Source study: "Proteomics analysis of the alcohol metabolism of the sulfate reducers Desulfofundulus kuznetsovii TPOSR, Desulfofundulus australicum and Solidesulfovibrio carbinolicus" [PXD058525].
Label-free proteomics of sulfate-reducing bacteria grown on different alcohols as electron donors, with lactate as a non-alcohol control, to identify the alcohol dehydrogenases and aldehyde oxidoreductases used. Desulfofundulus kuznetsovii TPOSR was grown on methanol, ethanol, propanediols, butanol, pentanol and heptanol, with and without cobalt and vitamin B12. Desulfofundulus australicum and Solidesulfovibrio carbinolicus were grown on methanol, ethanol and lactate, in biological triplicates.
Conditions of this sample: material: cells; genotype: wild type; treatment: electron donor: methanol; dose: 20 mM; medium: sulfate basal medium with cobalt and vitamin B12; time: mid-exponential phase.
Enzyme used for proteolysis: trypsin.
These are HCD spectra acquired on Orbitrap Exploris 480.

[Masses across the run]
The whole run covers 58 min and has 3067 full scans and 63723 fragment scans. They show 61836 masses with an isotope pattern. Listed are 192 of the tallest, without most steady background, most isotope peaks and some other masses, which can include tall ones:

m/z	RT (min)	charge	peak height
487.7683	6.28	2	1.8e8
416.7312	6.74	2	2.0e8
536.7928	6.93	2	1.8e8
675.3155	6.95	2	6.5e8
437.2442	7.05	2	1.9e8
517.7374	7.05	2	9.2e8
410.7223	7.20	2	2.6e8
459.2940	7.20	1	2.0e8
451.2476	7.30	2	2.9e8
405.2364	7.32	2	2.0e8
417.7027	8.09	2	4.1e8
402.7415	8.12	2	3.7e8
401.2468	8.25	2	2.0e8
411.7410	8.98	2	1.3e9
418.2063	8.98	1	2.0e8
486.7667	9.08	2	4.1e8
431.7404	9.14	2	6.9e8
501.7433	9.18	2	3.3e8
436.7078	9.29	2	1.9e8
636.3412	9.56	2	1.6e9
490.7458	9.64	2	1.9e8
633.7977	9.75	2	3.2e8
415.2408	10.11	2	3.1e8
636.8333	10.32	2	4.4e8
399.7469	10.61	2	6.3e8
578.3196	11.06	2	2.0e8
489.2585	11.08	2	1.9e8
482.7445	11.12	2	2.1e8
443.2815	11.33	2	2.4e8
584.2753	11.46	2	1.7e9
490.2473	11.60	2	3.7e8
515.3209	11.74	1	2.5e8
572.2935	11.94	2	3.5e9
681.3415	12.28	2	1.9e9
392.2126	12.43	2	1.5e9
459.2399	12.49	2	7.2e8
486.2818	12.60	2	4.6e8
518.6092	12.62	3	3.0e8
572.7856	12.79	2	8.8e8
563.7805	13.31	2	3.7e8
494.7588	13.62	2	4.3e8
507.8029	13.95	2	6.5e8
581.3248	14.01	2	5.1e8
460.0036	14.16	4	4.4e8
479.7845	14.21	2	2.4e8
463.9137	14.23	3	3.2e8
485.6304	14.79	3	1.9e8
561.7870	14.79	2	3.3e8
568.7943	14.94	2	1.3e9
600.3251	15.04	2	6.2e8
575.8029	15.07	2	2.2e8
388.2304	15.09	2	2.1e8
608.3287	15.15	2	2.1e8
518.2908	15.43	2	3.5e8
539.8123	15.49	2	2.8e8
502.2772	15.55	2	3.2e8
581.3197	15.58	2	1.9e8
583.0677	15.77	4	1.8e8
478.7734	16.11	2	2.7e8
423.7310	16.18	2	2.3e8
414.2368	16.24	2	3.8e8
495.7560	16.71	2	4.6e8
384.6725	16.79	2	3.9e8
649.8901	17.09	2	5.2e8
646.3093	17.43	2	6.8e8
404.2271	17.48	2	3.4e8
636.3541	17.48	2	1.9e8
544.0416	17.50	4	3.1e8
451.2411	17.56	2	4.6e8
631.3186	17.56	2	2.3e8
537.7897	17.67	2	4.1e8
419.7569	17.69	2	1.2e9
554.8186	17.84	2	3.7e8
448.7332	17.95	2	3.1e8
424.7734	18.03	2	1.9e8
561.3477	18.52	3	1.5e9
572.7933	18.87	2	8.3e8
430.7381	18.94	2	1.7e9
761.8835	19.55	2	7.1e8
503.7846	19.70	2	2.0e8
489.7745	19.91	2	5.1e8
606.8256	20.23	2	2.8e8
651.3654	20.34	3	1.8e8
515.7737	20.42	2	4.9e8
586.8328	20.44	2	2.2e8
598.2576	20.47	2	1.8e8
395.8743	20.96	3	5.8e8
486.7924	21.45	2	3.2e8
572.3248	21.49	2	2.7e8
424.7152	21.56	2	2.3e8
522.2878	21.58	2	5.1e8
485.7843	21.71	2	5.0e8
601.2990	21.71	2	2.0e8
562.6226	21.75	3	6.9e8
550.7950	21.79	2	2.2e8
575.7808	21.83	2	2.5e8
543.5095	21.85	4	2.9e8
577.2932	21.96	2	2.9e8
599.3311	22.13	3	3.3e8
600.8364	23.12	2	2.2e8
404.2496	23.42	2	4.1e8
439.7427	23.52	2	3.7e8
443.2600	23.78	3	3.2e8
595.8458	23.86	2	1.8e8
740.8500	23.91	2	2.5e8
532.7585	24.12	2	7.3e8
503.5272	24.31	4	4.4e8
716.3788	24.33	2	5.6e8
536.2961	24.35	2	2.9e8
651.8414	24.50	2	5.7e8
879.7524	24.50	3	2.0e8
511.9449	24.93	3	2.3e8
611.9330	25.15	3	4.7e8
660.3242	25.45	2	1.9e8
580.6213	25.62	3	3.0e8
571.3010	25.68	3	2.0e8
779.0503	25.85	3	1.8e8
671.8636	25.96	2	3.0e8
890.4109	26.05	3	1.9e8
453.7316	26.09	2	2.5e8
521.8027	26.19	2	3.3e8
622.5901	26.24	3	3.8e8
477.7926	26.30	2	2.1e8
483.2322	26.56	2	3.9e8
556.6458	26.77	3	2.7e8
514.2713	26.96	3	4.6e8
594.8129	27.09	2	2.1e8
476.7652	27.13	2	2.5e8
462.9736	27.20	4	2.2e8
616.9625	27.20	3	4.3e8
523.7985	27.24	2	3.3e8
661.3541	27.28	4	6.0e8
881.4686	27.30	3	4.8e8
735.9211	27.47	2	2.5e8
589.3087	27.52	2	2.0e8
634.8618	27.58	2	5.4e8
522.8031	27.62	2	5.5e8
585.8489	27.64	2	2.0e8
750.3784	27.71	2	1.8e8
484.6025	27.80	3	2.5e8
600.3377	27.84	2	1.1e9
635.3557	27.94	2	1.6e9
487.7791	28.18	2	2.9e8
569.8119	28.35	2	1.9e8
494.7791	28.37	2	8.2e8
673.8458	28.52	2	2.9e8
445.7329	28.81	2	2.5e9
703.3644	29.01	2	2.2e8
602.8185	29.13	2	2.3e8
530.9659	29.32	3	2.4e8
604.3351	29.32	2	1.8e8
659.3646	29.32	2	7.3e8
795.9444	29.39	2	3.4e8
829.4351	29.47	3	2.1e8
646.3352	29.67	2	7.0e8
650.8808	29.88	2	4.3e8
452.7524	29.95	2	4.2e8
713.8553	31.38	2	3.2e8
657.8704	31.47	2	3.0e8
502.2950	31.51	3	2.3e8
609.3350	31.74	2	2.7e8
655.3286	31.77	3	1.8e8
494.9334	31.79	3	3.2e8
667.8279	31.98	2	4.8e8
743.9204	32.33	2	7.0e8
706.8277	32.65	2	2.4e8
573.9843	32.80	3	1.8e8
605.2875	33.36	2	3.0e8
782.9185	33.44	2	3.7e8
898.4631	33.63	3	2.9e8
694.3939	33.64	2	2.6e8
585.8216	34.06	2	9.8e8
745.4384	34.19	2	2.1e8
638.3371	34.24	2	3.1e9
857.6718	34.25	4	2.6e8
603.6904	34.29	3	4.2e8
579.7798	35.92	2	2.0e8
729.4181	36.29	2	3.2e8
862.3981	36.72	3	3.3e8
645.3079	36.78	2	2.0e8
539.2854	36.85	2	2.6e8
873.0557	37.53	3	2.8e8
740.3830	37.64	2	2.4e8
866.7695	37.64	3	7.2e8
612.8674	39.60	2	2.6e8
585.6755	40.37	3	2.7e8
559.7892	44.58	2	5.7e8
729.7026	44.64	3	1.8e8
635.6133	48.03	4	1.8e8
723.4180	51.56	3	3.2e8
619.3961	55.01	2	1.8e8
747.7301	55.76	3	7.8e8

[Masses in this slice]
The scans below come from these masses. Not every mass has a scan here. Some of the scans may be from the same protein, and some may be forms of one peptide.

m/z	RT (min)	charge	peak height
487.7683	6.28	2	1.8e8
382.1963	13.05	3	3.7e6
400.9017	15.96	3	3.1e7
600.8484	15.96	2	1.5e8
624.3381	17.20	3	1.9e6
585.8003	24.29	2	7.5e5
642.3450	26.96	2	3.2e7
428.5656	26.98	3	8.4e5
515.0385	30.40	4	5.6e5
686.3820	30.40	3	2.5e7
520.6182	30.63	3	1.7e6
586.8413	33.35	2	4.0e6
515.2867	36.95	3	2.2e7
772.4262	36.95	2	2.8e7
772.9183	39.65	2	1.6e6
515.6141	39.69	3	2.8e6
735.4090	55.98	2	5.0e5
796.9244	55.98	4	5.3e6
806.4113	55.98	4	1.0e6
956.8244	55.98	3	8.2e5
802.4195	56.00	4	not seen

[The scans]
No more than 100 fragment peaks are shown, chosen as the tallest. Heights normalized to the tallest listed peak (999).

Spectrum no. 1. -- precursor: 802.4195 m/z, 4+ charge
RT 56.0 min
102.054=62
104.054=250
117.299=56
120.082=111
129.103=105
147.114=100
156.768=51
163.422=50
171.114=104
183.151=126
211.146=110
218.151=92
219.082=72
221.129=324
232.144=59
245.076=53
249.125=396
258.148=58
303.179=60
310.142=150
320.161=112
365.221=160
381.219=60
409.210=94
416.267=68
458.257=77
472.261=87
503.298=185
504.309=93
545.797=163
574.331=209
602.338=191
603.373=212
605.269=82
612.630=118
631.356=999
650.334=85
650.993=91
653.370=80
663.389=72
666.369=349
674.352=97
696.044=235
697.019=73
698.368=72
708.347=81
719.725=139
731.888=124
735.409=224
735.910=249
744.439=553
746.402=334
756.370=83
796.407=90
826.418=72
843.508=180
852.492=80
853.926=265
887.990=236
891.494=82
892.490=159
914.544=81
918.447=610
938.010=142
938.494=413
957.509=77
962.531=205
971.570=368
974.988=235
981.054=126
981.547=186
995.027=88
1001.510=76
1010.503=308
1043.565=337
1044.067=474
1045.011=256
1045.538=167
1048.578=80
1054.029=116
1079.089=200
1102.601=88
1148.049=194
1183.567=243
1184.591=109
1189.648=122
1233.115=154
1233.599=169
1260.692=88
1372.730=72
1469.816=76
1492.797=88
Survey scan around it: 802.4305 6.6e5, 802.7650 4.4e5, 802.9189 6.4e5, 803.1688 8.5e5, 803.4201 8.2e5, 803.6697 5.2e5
Annotated peaks: no assignments
Matches: unassigned

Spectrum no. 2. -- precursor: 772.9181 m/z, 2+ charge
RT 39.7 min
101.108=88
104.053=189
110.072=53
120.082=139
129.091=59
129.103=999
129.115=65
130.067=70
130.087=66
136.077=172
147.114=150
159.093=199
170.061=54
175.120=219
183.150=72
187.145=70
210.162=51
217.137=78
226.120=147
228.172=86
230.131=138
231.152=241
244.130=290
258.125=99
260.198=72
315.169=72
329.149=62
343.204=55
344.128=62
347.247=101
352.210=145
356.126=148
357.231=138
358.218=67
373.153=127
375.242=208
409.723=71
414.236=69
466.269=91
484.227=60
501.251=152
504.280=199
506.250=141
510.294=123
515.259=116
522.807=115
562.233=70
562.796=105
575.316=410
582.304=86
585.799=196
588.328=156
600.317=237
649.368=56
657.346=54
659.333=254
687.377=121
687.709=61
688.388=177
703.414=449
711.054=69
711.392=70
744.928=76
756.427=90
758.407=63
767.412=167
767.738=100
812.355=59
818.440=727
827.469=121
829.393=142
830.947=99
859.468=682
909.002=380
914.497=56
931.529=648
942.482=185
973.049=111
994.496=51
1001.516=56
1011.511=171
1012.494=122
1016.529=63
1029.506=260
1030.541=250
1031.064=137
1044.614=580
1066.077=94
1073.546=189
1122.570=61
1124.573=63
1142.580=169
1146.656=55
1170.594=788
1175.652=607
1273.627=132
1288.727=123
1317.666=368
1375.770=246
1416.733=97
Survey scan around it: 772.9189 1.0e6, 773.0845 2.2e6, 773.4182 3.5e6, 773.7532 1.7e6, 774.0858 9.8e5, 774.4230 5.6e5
Annotated peaks: 147.114 y1 | 260.198 y2 | 510.294 y4 | 756.427 y6 | 827.469 y7 | 414.236 y7++ | 942.482 y8 | 1073.546 y9 | 1170.594 y10 | 585.799 y10++ | 1317.666 y11 | 659.333 y11++ | 1416.733 y12 | 228.172 b2 | 375.242 b3 | 1122.570 b10 | 129.103 y1-H2O | 130.087 y1-NH3 | 210.162 b2-H2O | 357.231 b3-H2O | 358.218 b3-NH3 | 101.108 a1 | 347.247 a3 | 344.128 internal PMN[+0.9840] | 562.233 internal PMN[+0.9840]AF | 104.053 imm. M | 120.082 imm. F | 136.077 imm. Y
Matches:
1) KVFPMN[+0.9840]AFVSYLK	99%
Source protein: Uncharacterized protein (C3Y92_17685, A0A4P6HQB5, Solidesulfovibrio carbinolicus)

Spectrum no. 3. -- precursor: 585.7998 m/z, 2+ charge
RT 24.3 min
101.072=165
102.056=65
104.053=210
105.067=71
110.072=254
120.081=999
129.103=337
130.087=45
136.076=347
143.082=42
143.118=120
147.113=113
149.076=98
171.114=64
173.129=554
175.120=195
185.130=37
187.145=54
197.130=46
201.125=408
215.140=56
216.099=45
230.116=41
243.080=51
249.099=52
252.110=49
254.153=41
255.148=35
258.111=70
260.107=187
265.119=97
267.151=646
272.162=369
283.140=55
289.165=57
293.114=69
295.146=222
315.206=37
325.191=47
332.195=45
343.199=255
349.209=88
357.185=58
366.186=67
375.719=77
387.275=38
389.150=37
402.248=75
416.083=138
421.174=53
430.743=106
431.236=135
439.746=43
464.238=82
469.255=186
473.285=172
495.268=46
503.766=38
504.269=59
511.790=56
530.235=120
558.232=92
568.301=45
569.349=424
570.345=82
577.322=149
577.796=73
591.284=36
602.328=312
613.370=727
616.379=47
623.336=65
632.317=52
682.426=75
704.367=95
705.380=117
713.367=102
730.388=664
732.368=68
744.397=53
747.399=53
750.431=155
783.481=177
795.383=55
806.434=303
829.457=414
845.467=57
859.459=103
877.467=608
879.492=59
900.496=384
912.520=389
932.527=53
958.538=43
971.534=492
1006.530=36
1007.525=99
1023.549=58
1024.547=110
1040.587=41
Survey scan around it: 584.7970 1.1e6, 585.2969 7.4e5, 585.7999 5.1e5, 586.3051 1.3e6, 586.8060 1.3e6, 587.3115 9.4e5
Annotated peaks: 175.120 y1 | 387.275 y3 | 613.370 y5 | 750.431 y6 | 375.719 y6++ | 439.746 y7++ | 1007.525 y8 | 504.269 y8++ | 293.114 b2 | 421.174 b3 | 558.232 b4 | 430.743 y7-H2O++ | 431.236 y7-NH3++ | 495.268 y8-H2O++ | 265.119 a2 | 530.235 a4 | 101.072 imm. Q | 102.056 imm. E | 110.072 imm. H | 136.076 imm. Y
Matches:
1) YEQHPELVR	99%
Source protein: Uncharacterized protein (C3Y92_17685, A0A4P6HQB5, Solidesulfovibrio carbinolicus)

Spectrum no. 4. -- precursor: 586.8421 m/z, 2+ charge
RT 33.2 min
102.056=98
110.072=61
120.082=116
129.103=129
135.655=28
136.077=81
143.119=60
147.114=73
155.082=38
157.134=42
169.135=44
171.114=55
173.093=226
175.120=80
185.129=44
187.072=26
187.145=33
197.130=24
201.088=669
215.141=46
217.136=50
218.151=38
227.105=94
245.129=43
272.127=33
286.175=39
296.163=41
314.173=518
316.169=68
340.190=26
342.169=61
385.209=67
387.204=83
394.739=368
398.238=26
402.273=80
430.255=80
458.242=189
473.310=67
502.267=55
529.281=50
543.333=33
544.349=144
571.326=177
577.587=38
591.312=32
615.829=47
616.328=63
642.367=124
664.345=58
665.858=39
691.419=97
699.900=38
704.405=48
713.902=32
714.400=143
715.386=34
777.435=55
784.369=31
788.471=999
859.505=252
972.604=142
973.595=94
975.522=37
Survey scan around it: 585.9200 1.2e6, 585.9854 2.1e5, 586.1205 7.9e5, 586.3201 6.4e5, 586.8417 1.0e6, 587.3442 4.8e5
Annotated peaks: 147.114 y1 | 218.151 y2 | 402.273 y4 | 473.310 y5 | 544.349 y6 | 691.419 y7 | 788.471 y8 | 394.739 y8++ | 859.505 y9 | 430.255 y9++ | 972.604 y10 | 201.088 b2 | 314.173 b3 | 385.209 b4 | 129.103 y1-H2O | 296.163 b3-H2O | 173.093 a2 | 286.175 a3 | 157.134 internal LA-CO | 185.129 internal LA | 217.136 internal PF-CO | 245.129 internal PF | 316.169 internal APF | 387.204 internal APFA | 458.242 internal PFAAA | 571.326 internal PFAAAL | 102.056 imm. E | 120.082 imm. F
Matches:
1) AELAPFAAALAK	99%
Source protein: Uncharacterized protein (C3Y92_17685, A0A4P6HQB5, Solidesulfovibrio carbinolicus)

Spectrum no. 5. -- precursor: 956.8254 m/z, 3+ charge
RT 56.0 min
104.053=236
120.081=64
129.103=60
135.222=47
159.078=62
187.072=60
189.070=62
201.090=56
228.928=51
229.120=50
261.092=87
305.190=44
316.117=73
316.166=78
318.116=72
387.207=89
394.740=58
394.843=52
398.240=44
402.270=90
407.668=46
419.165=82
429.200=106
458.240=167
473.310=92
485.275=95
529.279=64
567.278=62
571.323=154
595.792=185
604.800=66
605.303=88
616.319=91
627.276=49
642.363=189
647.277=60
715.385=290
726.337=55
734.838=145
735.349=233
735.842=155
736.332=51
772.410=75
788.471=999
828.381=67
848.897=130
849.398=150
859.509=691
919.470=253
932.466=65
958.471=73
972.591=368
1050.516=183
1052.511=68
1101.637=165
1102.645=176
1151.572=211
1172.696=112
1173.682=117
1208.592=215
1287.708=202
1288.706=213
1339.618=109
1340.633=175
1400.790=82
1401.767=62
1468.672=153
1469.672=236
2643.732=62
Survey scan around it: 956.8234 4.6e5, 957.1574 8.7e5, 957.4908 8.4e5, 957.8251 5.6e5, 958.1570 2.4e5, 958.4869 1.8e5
Against scan 4, this peptide measures about 1695.78 Da heavier. Shared peaks include scan 4's y4, y5, y8, y8++, y9 and y10.
Annotated peaks: 402.270 y4 | 473.310 y5 | 788.471 y8 | 394.740 y8++ | 859.509 y9 | 972.591 y10 | 1101.637 y11 | 1287.708 y13 | 1400.790 y14 | 485.275 b5 | 616.319 b6 | 715.385 b7 | 772.410 b8 | 919.470 b9 | 1050.516 b10 | 1151.572 b11 | 1208.592 b12 | 604.800 b12++ | 1339.618 b13 | 1468.672 b14 | 734.838 b14++ | 848.897 b16++ | 129.103 y1-H2O | 567.278 b11-H2O++ | 595.792 b12-H2O++ | 726.337 b14-NH3++ | 159.078 internal TG | 187.072 internal DA | 189.070 internal GM | 201.090 internal AE | 229.120 internal ID | 261.092 internal EM | 316.117 internal DAE | 316.166 internal APF | 318.116 internal GME | 387.207 internal APFA | 419.165 internal TGME | 429.200 internal EIDA | 458.240 internal PFAAA | 104.053 imm. M | 120.081 imm. F | 605.303 b12++ 13C | 849.398 b16++ 13C | 1102.645 y11 13C | 1288.706 y13 13C | 1469.672 b14 13C
Matches:
1) KGVAEMVGFMTGMEIDAELAPFAAALAK	99%
Source protein: Uncharacterized protein (C3Y92_17685, A0A4P6HQB5, Solidesulfovibrio carbinolicus)

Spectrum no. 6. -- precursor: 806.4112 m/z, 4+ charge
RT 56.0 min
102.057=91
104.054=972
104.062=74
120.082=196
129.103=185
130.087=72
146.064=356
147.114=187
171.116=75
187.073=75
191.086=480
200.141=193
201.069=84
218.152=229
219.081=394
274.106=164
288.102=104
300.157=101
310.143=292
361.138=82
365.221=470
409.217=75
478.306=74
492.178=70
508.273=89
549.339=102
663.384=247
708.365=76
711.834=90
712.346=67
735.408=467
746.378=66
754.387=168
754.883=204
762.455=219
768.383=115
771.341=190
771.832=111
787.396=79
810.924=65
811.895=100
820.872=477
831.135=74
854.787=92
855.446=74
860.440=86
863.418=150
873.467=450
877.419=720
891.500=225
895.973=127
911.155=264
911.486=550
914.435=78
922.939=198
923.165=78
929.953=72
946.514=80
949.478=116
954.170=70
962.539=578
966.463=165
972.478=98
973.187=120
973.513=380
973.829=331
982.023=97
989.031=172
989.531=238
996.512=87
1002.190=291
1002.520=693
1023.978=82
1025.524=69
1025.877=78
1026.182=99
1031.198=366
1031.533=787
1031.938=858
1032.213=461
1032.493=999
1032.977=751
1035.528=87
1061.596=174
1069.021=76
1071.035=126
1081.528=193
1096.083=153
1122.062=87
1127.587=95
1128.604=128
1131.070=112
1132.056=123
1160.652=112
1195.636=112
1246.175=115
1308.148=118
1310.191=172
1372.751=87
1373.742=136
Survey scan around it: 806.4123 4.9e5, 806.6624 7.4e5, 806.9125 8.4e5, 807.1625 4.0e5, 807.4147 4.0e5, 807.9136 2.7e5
Annotated peaks: 147.114 y1 | 218.152 y2 | 365.221 y3 | 478.306 y4 | 549.339 y5 | 663.384 y6 | 762.455 y7 | 891.500 y8 | 962.539 y9 | 1061.596 y10 | 754.387 y14++ | 810.924 y15++ | 895.973 y17++ | 989.031 y19++ | 219.081 b2 | 492.178 b5 | 129.103 y1-H2O | 130.087 y1-NH3 | 200.141 y2-H2O | 201.069 b2-H2O | 288.102 b3-H2O | 191.086 a2 | 274.106 internal SGE | 300.157 internal GEL | 361.138 internal SSGE | 102.057 imm. E | 104.054 imm. M | 120.082 imm. F | 754.883 y14++ 13C | 989.531 y19++ 13C
Matches:
1) MSSGELGATAQNVSVAVLPPDVVAEVNAIFAK plus a calcium ion in place of two protons (+37.947 Da), site not determined	90%
Source protein: Uncharacterized protein (C3Y92_17685, A0A4P6HQB5, Solidesulfovibrio carbinolicus)

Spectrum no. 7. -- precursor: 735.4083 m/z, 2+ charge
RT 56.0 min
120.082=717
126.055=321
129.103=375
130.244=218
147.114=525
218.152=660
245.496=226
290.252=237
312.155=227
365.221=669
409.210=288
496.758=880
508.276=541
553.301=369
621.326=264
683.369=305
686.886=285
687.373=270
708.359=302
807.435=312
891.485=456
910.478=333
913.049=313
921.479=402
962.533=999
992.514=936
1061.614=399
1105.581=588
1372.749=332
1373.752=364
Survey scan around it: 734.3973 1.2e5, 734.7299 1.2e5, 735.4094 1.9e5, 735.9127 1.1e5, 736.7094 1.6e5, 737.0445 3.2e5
Relative to scan 6, the neutral mass is about 1752.81 Da lighter. The two peak together, so the shorter may have broken off the longer in the ion source. The peaks in common include scan 6's y1, y2, y3, y8, y9 and y10.
Annotated peaks: 147.114 y1 | 218.152 y2 | 365.221 y3 | 891.485 y8 | 962.533 y9 | 1061.614 y10 | 1372.749 y13 | 686.886 y13++ | 409.210 b4 | 508.276 b5 | 708.359 b7 | 807.435 b8 | 921.479 b9 | 992.514 b10 | 1105.581 b11 | 129.103 y1-H2O | 312.155 internal PDV | 120.082 imm. F | 1373.752 y13 13C
Matches:
1) PPDVVAEVNAIFAK	99%
Source protein: Uncharacterized protein (C3Y92_17685, A0A4P6HQB5, Solidesulfovibrio carbinolicus)

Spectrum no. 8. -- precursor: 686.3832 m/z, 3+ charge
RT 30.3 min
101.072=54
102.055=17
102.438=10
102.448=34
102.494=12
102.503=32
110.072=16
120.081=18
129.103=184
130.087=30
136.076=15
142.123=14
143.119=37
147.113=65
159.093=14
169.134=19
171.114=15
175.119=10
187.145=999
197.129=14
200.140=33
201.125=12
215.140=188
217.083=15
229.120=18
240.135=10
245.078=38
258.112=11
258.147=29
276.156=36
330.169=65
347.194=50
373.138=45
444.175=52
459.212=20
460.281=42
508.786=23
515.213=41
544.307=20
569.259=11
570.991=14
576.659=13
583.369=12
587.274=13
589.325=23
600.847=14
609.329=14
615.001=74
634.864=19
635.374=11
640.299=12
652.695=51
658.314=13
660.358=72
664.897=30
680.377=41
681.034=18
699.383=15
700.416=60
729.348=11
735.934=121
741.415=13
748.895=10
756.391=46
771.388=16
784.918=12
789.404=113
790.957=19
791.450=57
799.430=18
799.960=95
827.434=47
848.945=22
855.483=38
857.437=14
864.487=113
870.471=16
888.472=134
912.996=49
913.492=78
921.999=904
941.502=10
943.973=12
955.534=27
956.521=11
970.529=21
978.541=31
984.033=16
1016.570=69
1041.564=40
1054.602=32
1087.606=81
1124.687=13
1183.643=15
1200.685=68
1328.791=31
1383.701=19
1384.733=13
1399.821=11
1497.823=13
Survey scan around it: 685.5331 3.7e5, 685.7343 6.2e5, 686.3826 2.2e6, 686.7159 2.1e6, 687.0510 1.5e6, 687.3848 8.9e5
Annotated peaks: 147.113 y1 | 276.156 y2 | 347.194 y3 | 460.281 y4 | 589.325 y5 | 660.358 y6 | 789.404 y7 | 888.472 y8 | 1016.570 y9 | 508.786 y9++ | 1087.606 y10 | 544.307 y10++ | 1200.685 y11 | 600.847 y11++ | 1328.791 y12 | 664.897 y12++ | 1399.821 y13 | 700.416 y13++ | 735.934 y14++ | 799.960 y15++ | 864.487 y16++ | 576.659 y16+++ | 921.999 y17++ | 615.001 y17+++ | 978.541 y18++ | 652.695 y18+++ | 215.140 b2 | 330.169 b3 | 459.212 b4 | 587.274 b5 | 658.314 b6 | 729.348 b7 | 857.437 b8 | 970.529 b9 | 1041.564 b10 | 634.864 b12++ | 699.383 b13++ | 799.430 b15++ | 129.103 y1-H2O | 130.087 y1-NH3 | 258.147 y2-H2O | 771.388 y7-H2O | 870.471 y8-H2O | 790.957 y15-H2O++ | 791.450 y15-NH3++ | 855.483 y16-H2O++ | 912.996 y17-H2O++ | 913.492 y17-NH3++ | 197.129 b2-H2O | 569.259 b5-H2O | 640.299 b6-H2O | 187.145 a2 | 680.377 precursor-H2O+++ | 200.140 internal AK | 201.125 internal ID-CO | 217.083 internal DE-CO | 229.120 internal ID | 245.078 internal DE | 258.112 internal EQ | 373.138 internal DEQ | 444.175 internal DEQA | 101.072 imm. Q | 102.055 imm. E
Matches:
1) TIDEQAAKLAKVEAELAEK	99%
Source protein: Uncharacterized protein (C3Y92_17685, A0A4P6HQB5, Solidesulfovibrio carbinolicus)

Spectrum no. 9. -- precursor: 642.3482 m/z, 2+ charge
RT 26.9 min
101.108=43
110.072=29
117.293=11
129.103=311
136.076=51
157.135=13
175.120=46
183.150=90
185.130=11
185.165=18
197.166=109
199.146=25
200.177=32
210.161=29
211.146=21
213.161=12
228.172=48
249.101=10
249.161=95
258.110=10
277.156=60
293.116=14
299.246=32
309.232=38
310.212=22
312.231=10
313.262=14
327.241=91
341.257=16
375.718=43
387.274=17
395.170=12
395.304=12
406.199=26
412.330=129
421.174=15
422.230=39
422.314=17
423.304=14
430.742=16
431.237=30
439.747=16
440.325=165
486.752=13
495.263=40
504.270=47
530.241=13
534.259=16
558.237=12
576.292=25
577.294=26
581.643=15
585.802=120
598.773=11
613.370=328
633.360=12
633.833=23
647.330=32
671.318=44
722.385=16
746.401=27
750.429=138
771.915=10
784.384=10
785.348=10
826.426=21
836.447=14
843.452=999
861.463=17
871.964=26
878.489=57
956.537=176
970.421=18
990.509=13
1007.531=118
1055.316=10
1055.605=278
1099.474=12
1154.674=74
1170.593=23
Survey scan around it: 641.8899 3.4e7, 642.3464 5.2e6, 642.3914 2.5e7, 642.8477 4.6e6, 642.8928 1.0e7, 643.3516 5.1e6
Relative to scan 3, the neutral mass is about 113.10 Da heavier. The peaks in common include that scan's y1, y3, y5, y6, y6++, y7++, y8 and y8++. Moved by the same mass: scan 3's b3 to 534.259 (b4 here), b4 to 671.318 (b5 here).
Annotated peaks: 175.120 y1 | 387.274 y3 | 613.370 y5 | 750.429 y6 | 375.718 y6++ | 878.489 y7 | 439.747 y7++ | 1007.531 y8 | 504.270 y8++ | 1170.593 y9 | 585.802 y9++ | 277.156 b2 | 406.199 b3 | 534.259 b4 | 671.318 b5 | 861.463 y7-NH3 | 430.742 y7-H2O++ | 431.237 y7-NH3++ | 990.509 y8-NH3 | 495.263 y8-H2O++ | 249.161 a2 | 633.833 precursor-NH3++ | 395.170 internal EQH | 421.174 internal YEQ | 558.237 internal YEQH | 110.072 imm. H | 136.076 imm. Y
Matches:
1) IYEQHPELVR	99%
Source protein: Uncharacterized protein (C3Y92_17685, A0A4P6HQB5, Solidesulfovibrio carbinolicus)

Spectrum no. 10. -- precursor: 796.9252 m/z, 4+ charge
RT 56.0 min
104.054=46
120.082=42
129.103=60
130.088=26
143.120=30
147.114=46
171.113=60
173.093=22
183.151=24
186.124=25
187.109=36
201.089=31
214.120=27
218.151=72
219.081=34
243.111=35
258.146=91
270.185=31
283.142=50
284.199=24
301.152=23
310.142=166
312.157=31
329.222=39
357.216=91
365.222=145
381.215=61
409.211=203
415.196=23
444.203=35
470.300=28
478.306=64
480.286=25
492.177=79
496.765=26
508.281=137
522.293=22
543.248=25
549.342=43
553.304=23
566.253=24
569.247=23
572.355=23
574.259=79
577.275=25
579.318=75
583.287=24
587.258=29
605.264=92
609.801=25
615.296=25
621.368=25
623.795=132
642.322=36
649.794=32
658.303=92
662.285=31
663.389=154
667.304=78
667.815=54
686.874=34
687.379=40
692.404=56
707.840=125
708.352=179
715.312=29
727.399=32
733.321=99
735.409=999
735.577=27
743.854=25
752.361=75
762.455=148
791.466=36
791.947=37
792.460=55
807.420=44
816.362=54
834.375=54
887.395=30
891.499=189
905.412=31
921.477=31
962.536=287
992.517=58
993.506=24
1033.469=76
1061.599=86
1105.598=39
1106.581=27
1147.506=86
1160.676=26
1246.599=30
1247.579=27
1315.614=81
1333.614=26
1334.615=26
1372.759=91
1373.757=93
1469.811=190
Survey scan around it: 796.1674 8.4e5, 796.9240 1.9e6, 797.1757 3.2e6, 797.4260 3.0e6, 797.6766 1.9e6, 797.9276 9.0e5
Compared with scan 6, the neutral mass is about 37.94 Da lighter. Shared peaks include scan 6's y3, y4, y5, y6, y7, y8, y9 and y10. Shifted by that mass, divided by the ion's charge: scan 6's y14++ to 735.409, y15++ to 791.947.
Annotated peaks: 147.114 y1 | 218.151 y2 | 365.222 y3 | 478.306 y4 | 549.342 y5 | 663.389 y6 | 762.455 y7 | 891.499 y8 | 962.536 y9 | 1061.599 y10 | 1160.676 y11 | 1372.759 y13 | 686.874 y13++ | 1469.811 y14 | 735.409 y14++ | 791.947 y15++ | 219.081 b2 | 492.177 b5 | 605.264 b6 | 662.285 b7 | 733.321 b8 | 834.375 b9 | 905.412 b10 | 1033.469 b11 | 1147.506 b12 | 1333.614 b14 | 129.103 y1-H2O | 130.088 y1-NH3 | 587.258 b6-H2O | 715.312 b8-H2O | 816.362 b9-H2O | 887.395 b10-H2O | 1315.614 b14-H2O | 143.120 internal LG-CO | 171.113 internal LG | 173.093 internal AT | 186.124 internal NV-CO | 187.109 internal VS | 201.089 internal AE | 214.120 internal NV | 243.111 internal QN | 258.146 internal SVA | 270.185 internal VAV | 283.142 internal TAQ-H2O | 284.199 internal AVL | 301.152 internal TAQ | 310.142 internal PPD | 312.157 internal PDV | 357.216 internal VSVA | 409.211 internal PPDV | 415.196 internal TAQN | 508.281 internal PPDVV | 579.318 internal PPDVVA | 104.054 imm. M | 120.082 imm. F | 687.379 y13++ 13C | 1334.615 b14 13C | 1373.757 y13 13C
Matches:
1) MSSGELGATAQNVSVAVLPPDVVAEVNAIFAK	99%
Source protein: Uncharacterized protein (C3Y92_17685, A0A4P6HQB5, Solidesulfovibrio carbinolicus)

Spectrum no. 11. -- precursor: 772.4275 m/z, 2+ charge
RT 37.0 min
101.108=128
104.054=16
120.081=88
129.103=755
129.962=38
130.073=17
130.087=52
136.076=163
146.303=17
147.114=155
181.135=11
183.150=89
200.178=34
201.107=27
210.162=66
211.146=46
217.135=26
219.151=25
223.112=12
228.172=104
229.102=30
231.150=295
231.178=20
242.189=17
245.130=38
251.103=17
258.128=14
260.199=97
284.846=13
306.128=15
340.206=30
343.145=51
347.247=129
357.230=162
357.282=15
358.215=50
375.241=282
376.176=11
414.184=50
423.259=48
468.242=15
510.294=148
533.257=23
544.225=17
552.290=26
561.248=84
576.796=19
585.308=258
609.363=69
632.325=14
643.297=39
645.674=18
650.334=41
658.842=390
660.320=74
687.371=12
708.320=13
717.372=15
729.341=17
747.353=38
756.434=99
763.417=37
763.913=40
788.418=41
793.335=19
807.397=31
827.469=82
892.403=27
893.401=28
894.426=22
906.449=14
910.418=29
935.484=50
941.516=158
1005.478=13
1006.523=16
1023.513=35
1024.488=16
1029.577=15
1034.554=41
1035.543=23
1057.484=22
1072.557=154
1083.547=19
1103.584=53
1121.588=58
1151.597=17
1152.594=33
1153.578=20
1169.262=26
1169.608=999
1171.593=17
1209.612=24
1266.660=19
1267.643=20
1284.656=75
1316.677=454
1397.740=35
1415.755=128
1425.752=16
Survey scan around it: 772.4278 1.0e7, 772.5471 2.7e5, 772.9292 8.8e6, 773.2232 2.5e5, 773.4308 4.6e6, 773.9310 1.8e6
Against scan 2, the neutral mass is about 0.98 Da lighter. Shared peaks include scan 2's b2, b3, y1, y2, y4, y6 and y7. Moved by the same mass, divided by the ion's charge: that scan's b10 to 1121.588, y8 to 941.516, y9 to 1072.557, y10 to 1169.608, y10++ to 585.308.
Annotated peaks: 147.114 y1 | 260.199 y2 | 423.259 y3 | 510.294 y4 | 609.363 y5 | 756.434 y6 | 827.469 y7 | 941.516 y8 | 1072.557 y9 | 1169.608 y10 | 585.308 y10++ | 1316.677 y11 | 658.842 y11++ | 1415.755 y12 | 228.172 b2 | 375.241 b3 | 717.372 b6 | 788.418 b7 | 935.484 b8 | 468.242 b8++ | 1034.554 b9 | 1121.588 b10 | 1284.656 b11 | 1397.740 b12 | 129.103 y1-H2O | 130.087 y1-NH3 | 242.189 y2-H2O | 1151.597 y10-H2O | 1152.594 y10-NH3 | 576.796 y10-NH3++ | 650.334 y11-NH3++ | 210.162 b2-H2O | 211.146 b2-NH3 | 357.230 b3-H2O | 358.215 b3-NH3 | 1103.584 b10-H2O | 552.290 b10-H2O++ | 101.108 a1 | 200.178 a2 | 347.247 a3 | 763.417 precursor-H2O++ | 763.913 precursor-NH3++ | 201.107 internal PM-CO | 217.135 internal FP-CO | 229.102 internal PM | 245.130 internal FP | 251.103 internal SY | 343.145 internal PMN | 414.184 internal PMNA | 561.248 internal PMNAF | 660.320 internal PMNAFV | 104.054 imm. M | 120.081 imm. F | 136.076 imm. Y
Matches:
1) KVFPMNAFVSYLK	99%
Source protein: Uncharacterized protein (C3Y92_17685, A0A4P6HQB5, Solidesulfovibrio carbinolicus)

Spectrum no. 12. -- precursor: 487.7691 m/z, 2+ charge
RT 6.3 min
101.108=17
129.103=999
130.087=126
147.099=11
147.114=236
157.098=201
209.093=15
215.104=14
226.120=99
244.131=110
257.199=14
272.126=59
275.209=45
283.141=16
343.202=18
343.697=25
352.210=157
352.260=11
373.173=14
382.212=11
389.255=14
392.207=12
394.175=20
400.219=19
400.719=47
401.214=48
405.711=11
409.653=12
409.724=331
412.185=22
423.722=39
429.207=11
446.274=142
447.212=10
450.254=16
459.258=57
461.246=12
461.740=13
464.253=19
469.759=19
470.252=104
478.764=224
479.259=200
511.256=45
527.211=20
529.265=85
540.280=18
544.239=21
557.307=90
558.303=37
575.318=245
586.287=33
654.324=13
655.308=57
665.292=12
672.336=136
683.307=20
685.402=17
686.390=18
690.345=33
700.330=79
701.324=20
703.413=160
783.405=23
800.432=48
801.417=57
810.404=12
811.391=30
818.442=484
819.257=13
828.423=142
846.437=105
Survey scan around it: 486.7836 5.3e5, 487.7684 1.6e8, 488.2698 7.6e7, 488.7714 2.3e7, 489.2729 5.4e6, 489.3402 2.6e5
Annotated peaks: 147.114 y1 | 275.209 y2 | 389.255 y3 | 446.274 y4 | 575.318 y5 | 703.413 y6 | 352.210 y6++ | 818.442 y7 | 409.724 y7++ | 459.258 y8++ | 157.098 b2 | 272.126 b3 | 400.219 b4 | 529.265 b5 | 586.287 b6 | 700.330 b7 | 828.423 b8 | 130.087 y1-NH3 | 257.199 y2-H2O | 557.307 y5-H2O | 685.402 y6-H2O | 686.390 y6-NH3 | 343.202 y6-H2O++ | 343.697 y6-NH3++ | 800.432 y7-H2O | 801.417 y7-NH3 | 400.719 y7-H2O++ | 401.214 y7-NH3++ | 450.254 y8-H2O++ | 382.212 b4-H2O | 511.256 b5-H2O | 683.307 b7-NH3 | 811.391 b8-NH3 | 405.711 b8-H2O++ | 129.103 a2 | 244.131 a3 | 672.336 a7 | 478.764 precursor-H2O++ | 479.259 precursor-NH3++ | 215.104 internal VD | 373.173 internal DKE | 101.108 imm. K
Matches:
1) GVDKEGNKK	99%
Source protein: Uncharacterized protein (C3Y92_17685, A0A4P6HQB5, Solidesulfovibrio carbinolicus)

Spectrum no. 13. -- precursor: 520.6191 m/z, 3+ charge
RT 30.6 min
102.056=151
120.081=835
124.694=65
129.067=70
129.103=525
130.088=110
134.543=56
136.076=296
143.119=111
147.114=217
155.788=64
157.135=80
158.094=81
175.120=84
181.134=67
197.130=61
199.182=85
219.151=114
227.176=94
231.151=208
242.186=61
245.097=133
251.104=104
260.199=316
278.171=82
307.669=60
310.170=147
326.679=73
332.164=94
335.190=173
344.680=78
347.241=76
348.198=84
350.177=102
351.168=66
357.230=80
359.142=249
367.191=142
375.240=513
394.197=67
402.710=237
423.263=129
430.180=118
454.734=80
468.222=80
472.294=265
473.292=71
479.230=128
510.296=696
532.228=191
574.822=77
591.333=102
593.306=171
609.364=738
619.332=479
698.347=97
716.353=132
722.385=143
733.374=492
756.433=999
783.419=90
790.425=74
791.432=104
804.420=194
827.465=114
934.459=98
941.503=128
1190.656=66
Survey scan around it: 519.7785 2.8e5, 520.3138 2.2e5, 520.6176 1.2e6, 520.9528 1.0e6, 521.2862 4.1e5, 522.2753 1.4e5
Relative to scan 11, this peptide measures about 16.00 Da heavier. Recurring here: scan 11's b3, y1, y2, y3, y4, y5, y6 and y7. Moved by the same mass, divided by the ion's charge: that scan's b6 to 733.374, y10++ to 593.306.
Annotated peaks: 147.114 y1 | 260.199 y2 | 423.263 y3 | 510.296 y4 | 609.364 y5 | 756.433 y6 | 827.465 y7 | 593.306 y10++ | 375.240 b3 | 472.294 b4 | 619.332 b5 | 310.170 b5++ | 733.374 b6 | 367.191 b6++ | 402.710 b7++ | 129.103 y1-H2O | 130.088 y1-NH3 | 242.186 y2-H2O | 357.230 b3-H2O | 716.353 b6-NH3 | 394.197 b7-NH3++ | 934.459 b8-NH3 | 591.333 a5 | 245.097 internal PM[+15.9949] | 251.104 internal SY | 359.142 internal PM[+15.9949]N | 430.180 internal PM[+15.9949]NA | 120.081 imm. F | 136.076 imm. Y
Matches:
1) KVFPM[+15.9949]NAFVSYLK	99%
Source protein: Uncharacterized protein (C3Y92_17685, A0A4P6HQB5, Solidesulfovibrio carbinolicus)

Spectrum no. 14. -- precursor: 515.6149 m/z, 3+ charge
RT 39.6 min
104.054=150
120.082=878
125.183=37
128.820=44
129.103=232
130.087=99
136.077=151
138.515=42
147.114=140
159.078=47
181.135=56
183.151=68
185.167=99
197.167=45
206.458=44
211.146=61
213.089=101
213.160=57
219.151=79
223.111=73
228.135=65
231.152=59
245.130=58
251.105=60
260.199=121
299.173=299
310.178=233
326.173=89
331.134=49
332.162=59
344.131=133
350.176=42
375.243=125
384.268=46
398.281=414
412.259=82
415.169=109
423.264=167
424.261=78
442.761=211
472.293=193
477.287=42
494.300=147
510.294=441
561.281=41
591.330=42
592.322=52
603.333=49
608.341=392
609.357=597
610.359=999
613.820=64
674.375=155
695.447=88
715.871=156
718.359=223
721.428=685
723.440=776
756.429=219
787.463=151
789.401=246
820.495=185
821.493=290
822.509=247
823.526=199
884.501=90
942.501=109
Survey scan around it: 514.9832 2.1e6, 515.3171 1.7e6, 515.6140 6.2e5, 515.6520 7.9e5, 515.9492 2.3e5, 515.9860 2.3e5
The same neutral mass as scan 2, at another charge and at about the same time. Recurring here: scan 2's b3, y1, y2, y4, y6 and y8.
Annotated peaks: 147.114 y1 | 260.199 y2 | 423.264 y3 | 510.294 y4 | 609.357 y5 | 756.429 y6 | 942.501 y8 | 375.243 b3 | 472.293 b4 | 603.333 b5 | 718.359 b6 | 789.401 b7 | 129.103 y1-H2O | 130.087 y1-NH3 | 211.146 b2-NH3 | 228.135 b4-NH3++ | 344.131 internal PMN[+0.9840] | 415.169 internal PMN[+0.9840]A | 104.054 imm. M | 120.082 imm. F | 136.077 imm. Y
Matches:
1) KVFPMN[+0.9840]AFVSYLK	99%
Source protein: Uncharacterized protein (C3Y92_17685, A0A4P6HQB5, Solidesulfovibrio carbinolicus)

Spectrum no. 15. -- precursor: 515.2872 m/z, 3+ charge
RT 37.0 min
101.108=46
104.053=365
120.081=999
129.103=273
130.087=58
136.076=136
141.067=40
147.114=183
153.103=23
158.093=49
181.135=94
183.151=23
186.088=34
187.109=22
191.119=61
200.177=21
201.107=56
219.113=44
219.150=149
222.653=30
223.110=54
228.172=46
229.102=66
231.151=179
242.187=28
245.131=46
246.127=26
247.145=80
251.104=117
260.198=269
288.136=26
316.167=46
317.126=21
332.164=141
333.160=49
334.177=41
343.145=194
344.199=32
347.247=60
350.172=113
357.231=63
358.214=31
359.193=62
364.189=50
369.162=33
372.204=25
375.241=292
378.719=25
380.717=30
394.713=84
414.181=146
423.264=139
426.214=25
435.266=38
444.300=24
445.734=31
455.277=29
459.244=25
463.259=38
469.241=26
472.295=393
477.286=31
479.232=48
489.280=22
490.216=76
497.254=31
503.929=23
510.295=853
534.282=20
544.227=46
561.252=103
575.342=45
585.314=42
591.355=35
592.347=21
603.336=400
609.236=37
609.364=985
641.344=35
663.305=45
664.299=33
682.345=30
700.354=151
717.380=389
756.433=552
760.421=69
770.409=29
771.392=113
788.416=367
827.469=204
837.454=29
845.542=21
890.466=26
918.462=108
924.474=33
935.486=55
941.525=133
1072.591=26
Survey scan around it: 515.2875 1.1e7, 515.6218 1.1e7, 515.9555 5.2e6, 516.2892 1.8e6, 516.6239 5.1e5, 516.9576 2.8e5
The same neutral mass as scan 11, in a different charge state and at about the same time. Shared peaks include that scan's y1, y2, y3, y4, y5, y6, y7 and y10++.
Annotated peaks: 147.114 y1 | 260.198 y2 | 423.264 y3 | 510.295 y4 | 609.364 y5 | 756.433 y6 | 378.719 y6++ | 827.469 y7 | 585.314 y10++ | 228.172 b2 | 375.241 b3 | 472.295 b4 | 603.336 b5 | 717.380 b6 | 359.193 b6++ | 788.416 b7 | 394.713 b7++ | 935.486 b8 | 129.103 y1-H2O | 130.087 y1-NH3 | 242.187 y2-H2O | 591.355 y5-H2O | 357.231 b3-H2O | 358.214 b3-NH3 | 700.354 b6-NH3 | 770.409 b7-H2O | 771.392 b7-NH3 | 918.462 b8-NH3 | 459.244 b8-H2O++ | 101.108 a1 | 200.177 a2 | 347.247 a3 | 444.300 a4 | 575.342 a5 | 760.421 a7 | 158.093 internal NA-CO | 186.088 internal NA | 187.109 internal VS | 191.119 internal AF-CO | 201.107 internal PM-CO | 219.113 internal AF | 219.150 internal VF-CO | 223.110 internal SY-CO | 229.102 internal PM | 245.131 internal FP | 247.145 internal VF | 251.104 internal SY | 316.167 internal FVS-H2O | 332.164 internal VSY-H2O | 333.160 internal NAF | 334.177 internal FVS | 343.145 internal PMN | 344.199 internal VFP | 350.172 internal VSY | 364.189 internal SYL | 414.181 internal PMNA | 463.259 internal VSYL | 490.216 internal FPMN | 561.252 internal PMNAF | 104.053 imm. M | 120.081 imm. F | 136.076 imm. Y
Matches:
1) KVFPMNAFVSYLK	99%
Source protein: Uncharacterized protein (C3Y92_17685, A0A4P6HQB5, Solidesulfovibrio carbinolicus)

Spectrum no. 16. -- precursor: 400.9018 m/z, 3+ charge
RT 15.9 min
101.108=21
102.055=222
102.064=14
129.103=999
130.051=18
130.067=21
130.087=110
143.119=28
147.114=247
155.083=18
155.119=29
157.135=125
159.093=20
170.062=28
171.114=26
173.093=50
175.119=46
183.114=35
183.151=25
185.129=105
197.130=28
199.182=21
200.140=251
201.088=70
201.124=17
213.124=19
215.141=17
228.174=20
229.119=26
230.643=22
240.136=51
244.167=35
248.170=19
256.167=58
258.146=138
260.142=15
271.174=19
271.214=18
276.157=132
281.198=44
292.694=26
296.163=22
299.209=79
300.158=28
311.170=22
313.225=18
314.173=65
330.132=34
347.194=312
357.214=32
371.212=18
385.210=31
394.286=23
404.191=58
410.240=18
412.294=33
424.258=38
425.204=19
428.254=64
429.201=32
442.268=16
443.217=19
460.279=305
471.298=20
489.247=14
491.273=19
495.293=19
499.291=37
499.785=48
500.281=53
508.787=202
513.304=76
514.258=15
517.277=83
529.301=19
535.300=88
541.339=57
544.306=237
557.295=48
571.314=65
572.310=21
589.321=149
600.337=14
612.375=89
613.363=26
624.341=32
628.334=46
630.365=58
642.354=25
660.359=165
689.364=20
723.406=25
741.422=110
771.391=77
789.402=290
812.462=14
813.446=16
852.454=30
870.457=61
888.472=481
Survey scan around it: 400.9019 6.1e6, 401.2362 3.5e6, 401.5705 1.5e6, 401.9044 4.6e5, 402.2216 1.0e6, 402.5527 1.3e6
Against scan 8, the neutral mass is about 856.44 Da lighter. Recurring here: that scan's y3, y4, y5, y6, y7, y8, y9++ and y10++. Moved by the same mass, divided by the ion's charge: scan 8's b15++ to 371.212 (b7++ here).
Annotated peaks: 147.114 y1 | 276.157 y2 | 347.194 y3 | 460.279 y4 | 230.643 y4++ | 589.321 y5 | 660.359 y6 | 789.402 y7 | 888.472 y8 | 508.787 y9++ | 544.306 y10++ | 185.129 b2 | 313.225 b3 | 412.294 b4 | 541.339 b5 | 271.174 b5++ | 612.375 b6 | 741.422 b7 | 371.212 b7++ | 129.103 y1-H2O | 130.087 y1-NH3 | 258.146 y2-H2O | 130.067 y2-NH3++ | 442.268 y4-H2O | 571.314 y5-H2O | 642.354 y6-H2O | 771.391 y7-H2O | 870.457 y8-H2O | 499.785 y9-H2O++ | 535.300 y10-H2O++ | 394.286 b4-H2O | 723.406 b7-H2O | 157.135 a2 | 173.093 internal EA-CO | 200.140 internal AK | 201.088 internal EA | 201.124 internal VE-CO | 229.119 internal VE | 296.163 internal AEL-H2O | 299.209 internal AKV | 300.158 internal VEA | 314.173 internal AEL | 330.132 internal EAE | 357.214 internal KVE | 385.210 internal AELA | 428.254 internal AKVE | 429.201 internal VEAE | 443.217 internal EAEL | 101.108 imm. K | 102.055 imm. E
Matches:
1) LAKVEAELAEK	99%
Source protein: Uncharacterized protein (C3Y92_17685, A0A4P6HQB5, Solidesulfovibrio carbinolicus)

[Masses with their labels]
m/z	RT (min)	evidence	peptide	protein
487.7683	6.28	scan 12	GVDKEGNKK	Uncharacterized protein (A0A4P6HQB5)
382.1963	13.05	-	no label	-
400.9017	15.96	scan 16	LAKVEAELAEK	Uncharacterized protein (A0A4P6HQB5)
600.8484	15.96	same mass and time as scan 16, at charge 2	LAKVEAELAEK	Uncharacterized protein (A0A4P6HQB5)
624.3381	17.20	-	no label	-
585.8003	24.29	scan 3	YEQHPELVR	Uncharacterized protein (A0A4P6HQB5)
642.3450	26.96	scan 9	IYEQHPELVR	Uncharacterized protein (A0A4P6HQB5)
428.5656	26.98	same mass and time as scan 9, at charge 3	IYEQHPELVR	Uncharacterized protein (A0A4P6HQB5)
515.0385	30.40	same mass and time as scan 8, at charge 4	TIDEQAAKLAKVEAELAEK	Uncharacterized protein (A0A4P6HQB5)
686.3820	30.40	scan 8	TIDEQAAKLAKVEAELAEK	Uncharacterized protein (A0A4P6HQB5)
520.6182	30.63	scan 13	KVFPM[+15.9949]NAFVSYLK	Uncharacterized protein (A0A4P6HQB5)
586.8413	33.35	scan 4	AELAPFAAALAK	Uncharacterized protein (A0A4P6HQB5)
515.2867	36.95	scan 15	KVFPMNAFVSYLK	Uncharacterized protein (A0A4P6HQB5)
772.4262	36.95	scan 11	KVFPMNAFVSYLK	Uncharacterized protein (A0A4P6HQB5)
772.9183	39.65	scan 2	KVFPMN[+0.9840]AFVSYLK	Uncharacterized protein (A0A4P6HQB5)
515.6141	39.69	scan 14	KVFPMN[+0.9840]AFVSYLK	Uncharacterized protein (A0A4P6HQB5)
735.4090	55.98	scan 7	PPDVVAEVNAIFAK	Uncharacterized protein (A0A4P6HQB5)
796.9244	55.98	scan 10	MSSGELGATAQNVSVAVLPPDVVAEVNAIFAK	Uncharacterized protein (A0A4P6HQB5)
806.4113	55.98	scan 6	MSSGELGATAQNVSVAVLPPDVVAEVNAIFAK with a calcium ion in place of two protons (+37.947 Da); the site is not settled	Uncharacterized protein (A0A4P6HQB5)
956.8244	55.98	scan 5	KGVAEMVGFMTGMEIDAELAPFAAALAK	Uncharacterized protein (A0A4P6HQB5)
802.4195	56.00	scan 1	no label	-

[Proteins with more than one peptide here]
- Scans 2, 3, 4, 5, 6, 7, 8, 9, 10, 11, 12, 13, 14, 15 and 16: 10 peptides of Uncharacterized protein (C3Y92_17685, A0A4P6HQB5, Solidesulfovibrio carbinolicus). These scans cover residues 6-54, 57-98 and 105-123 of its 229 residues.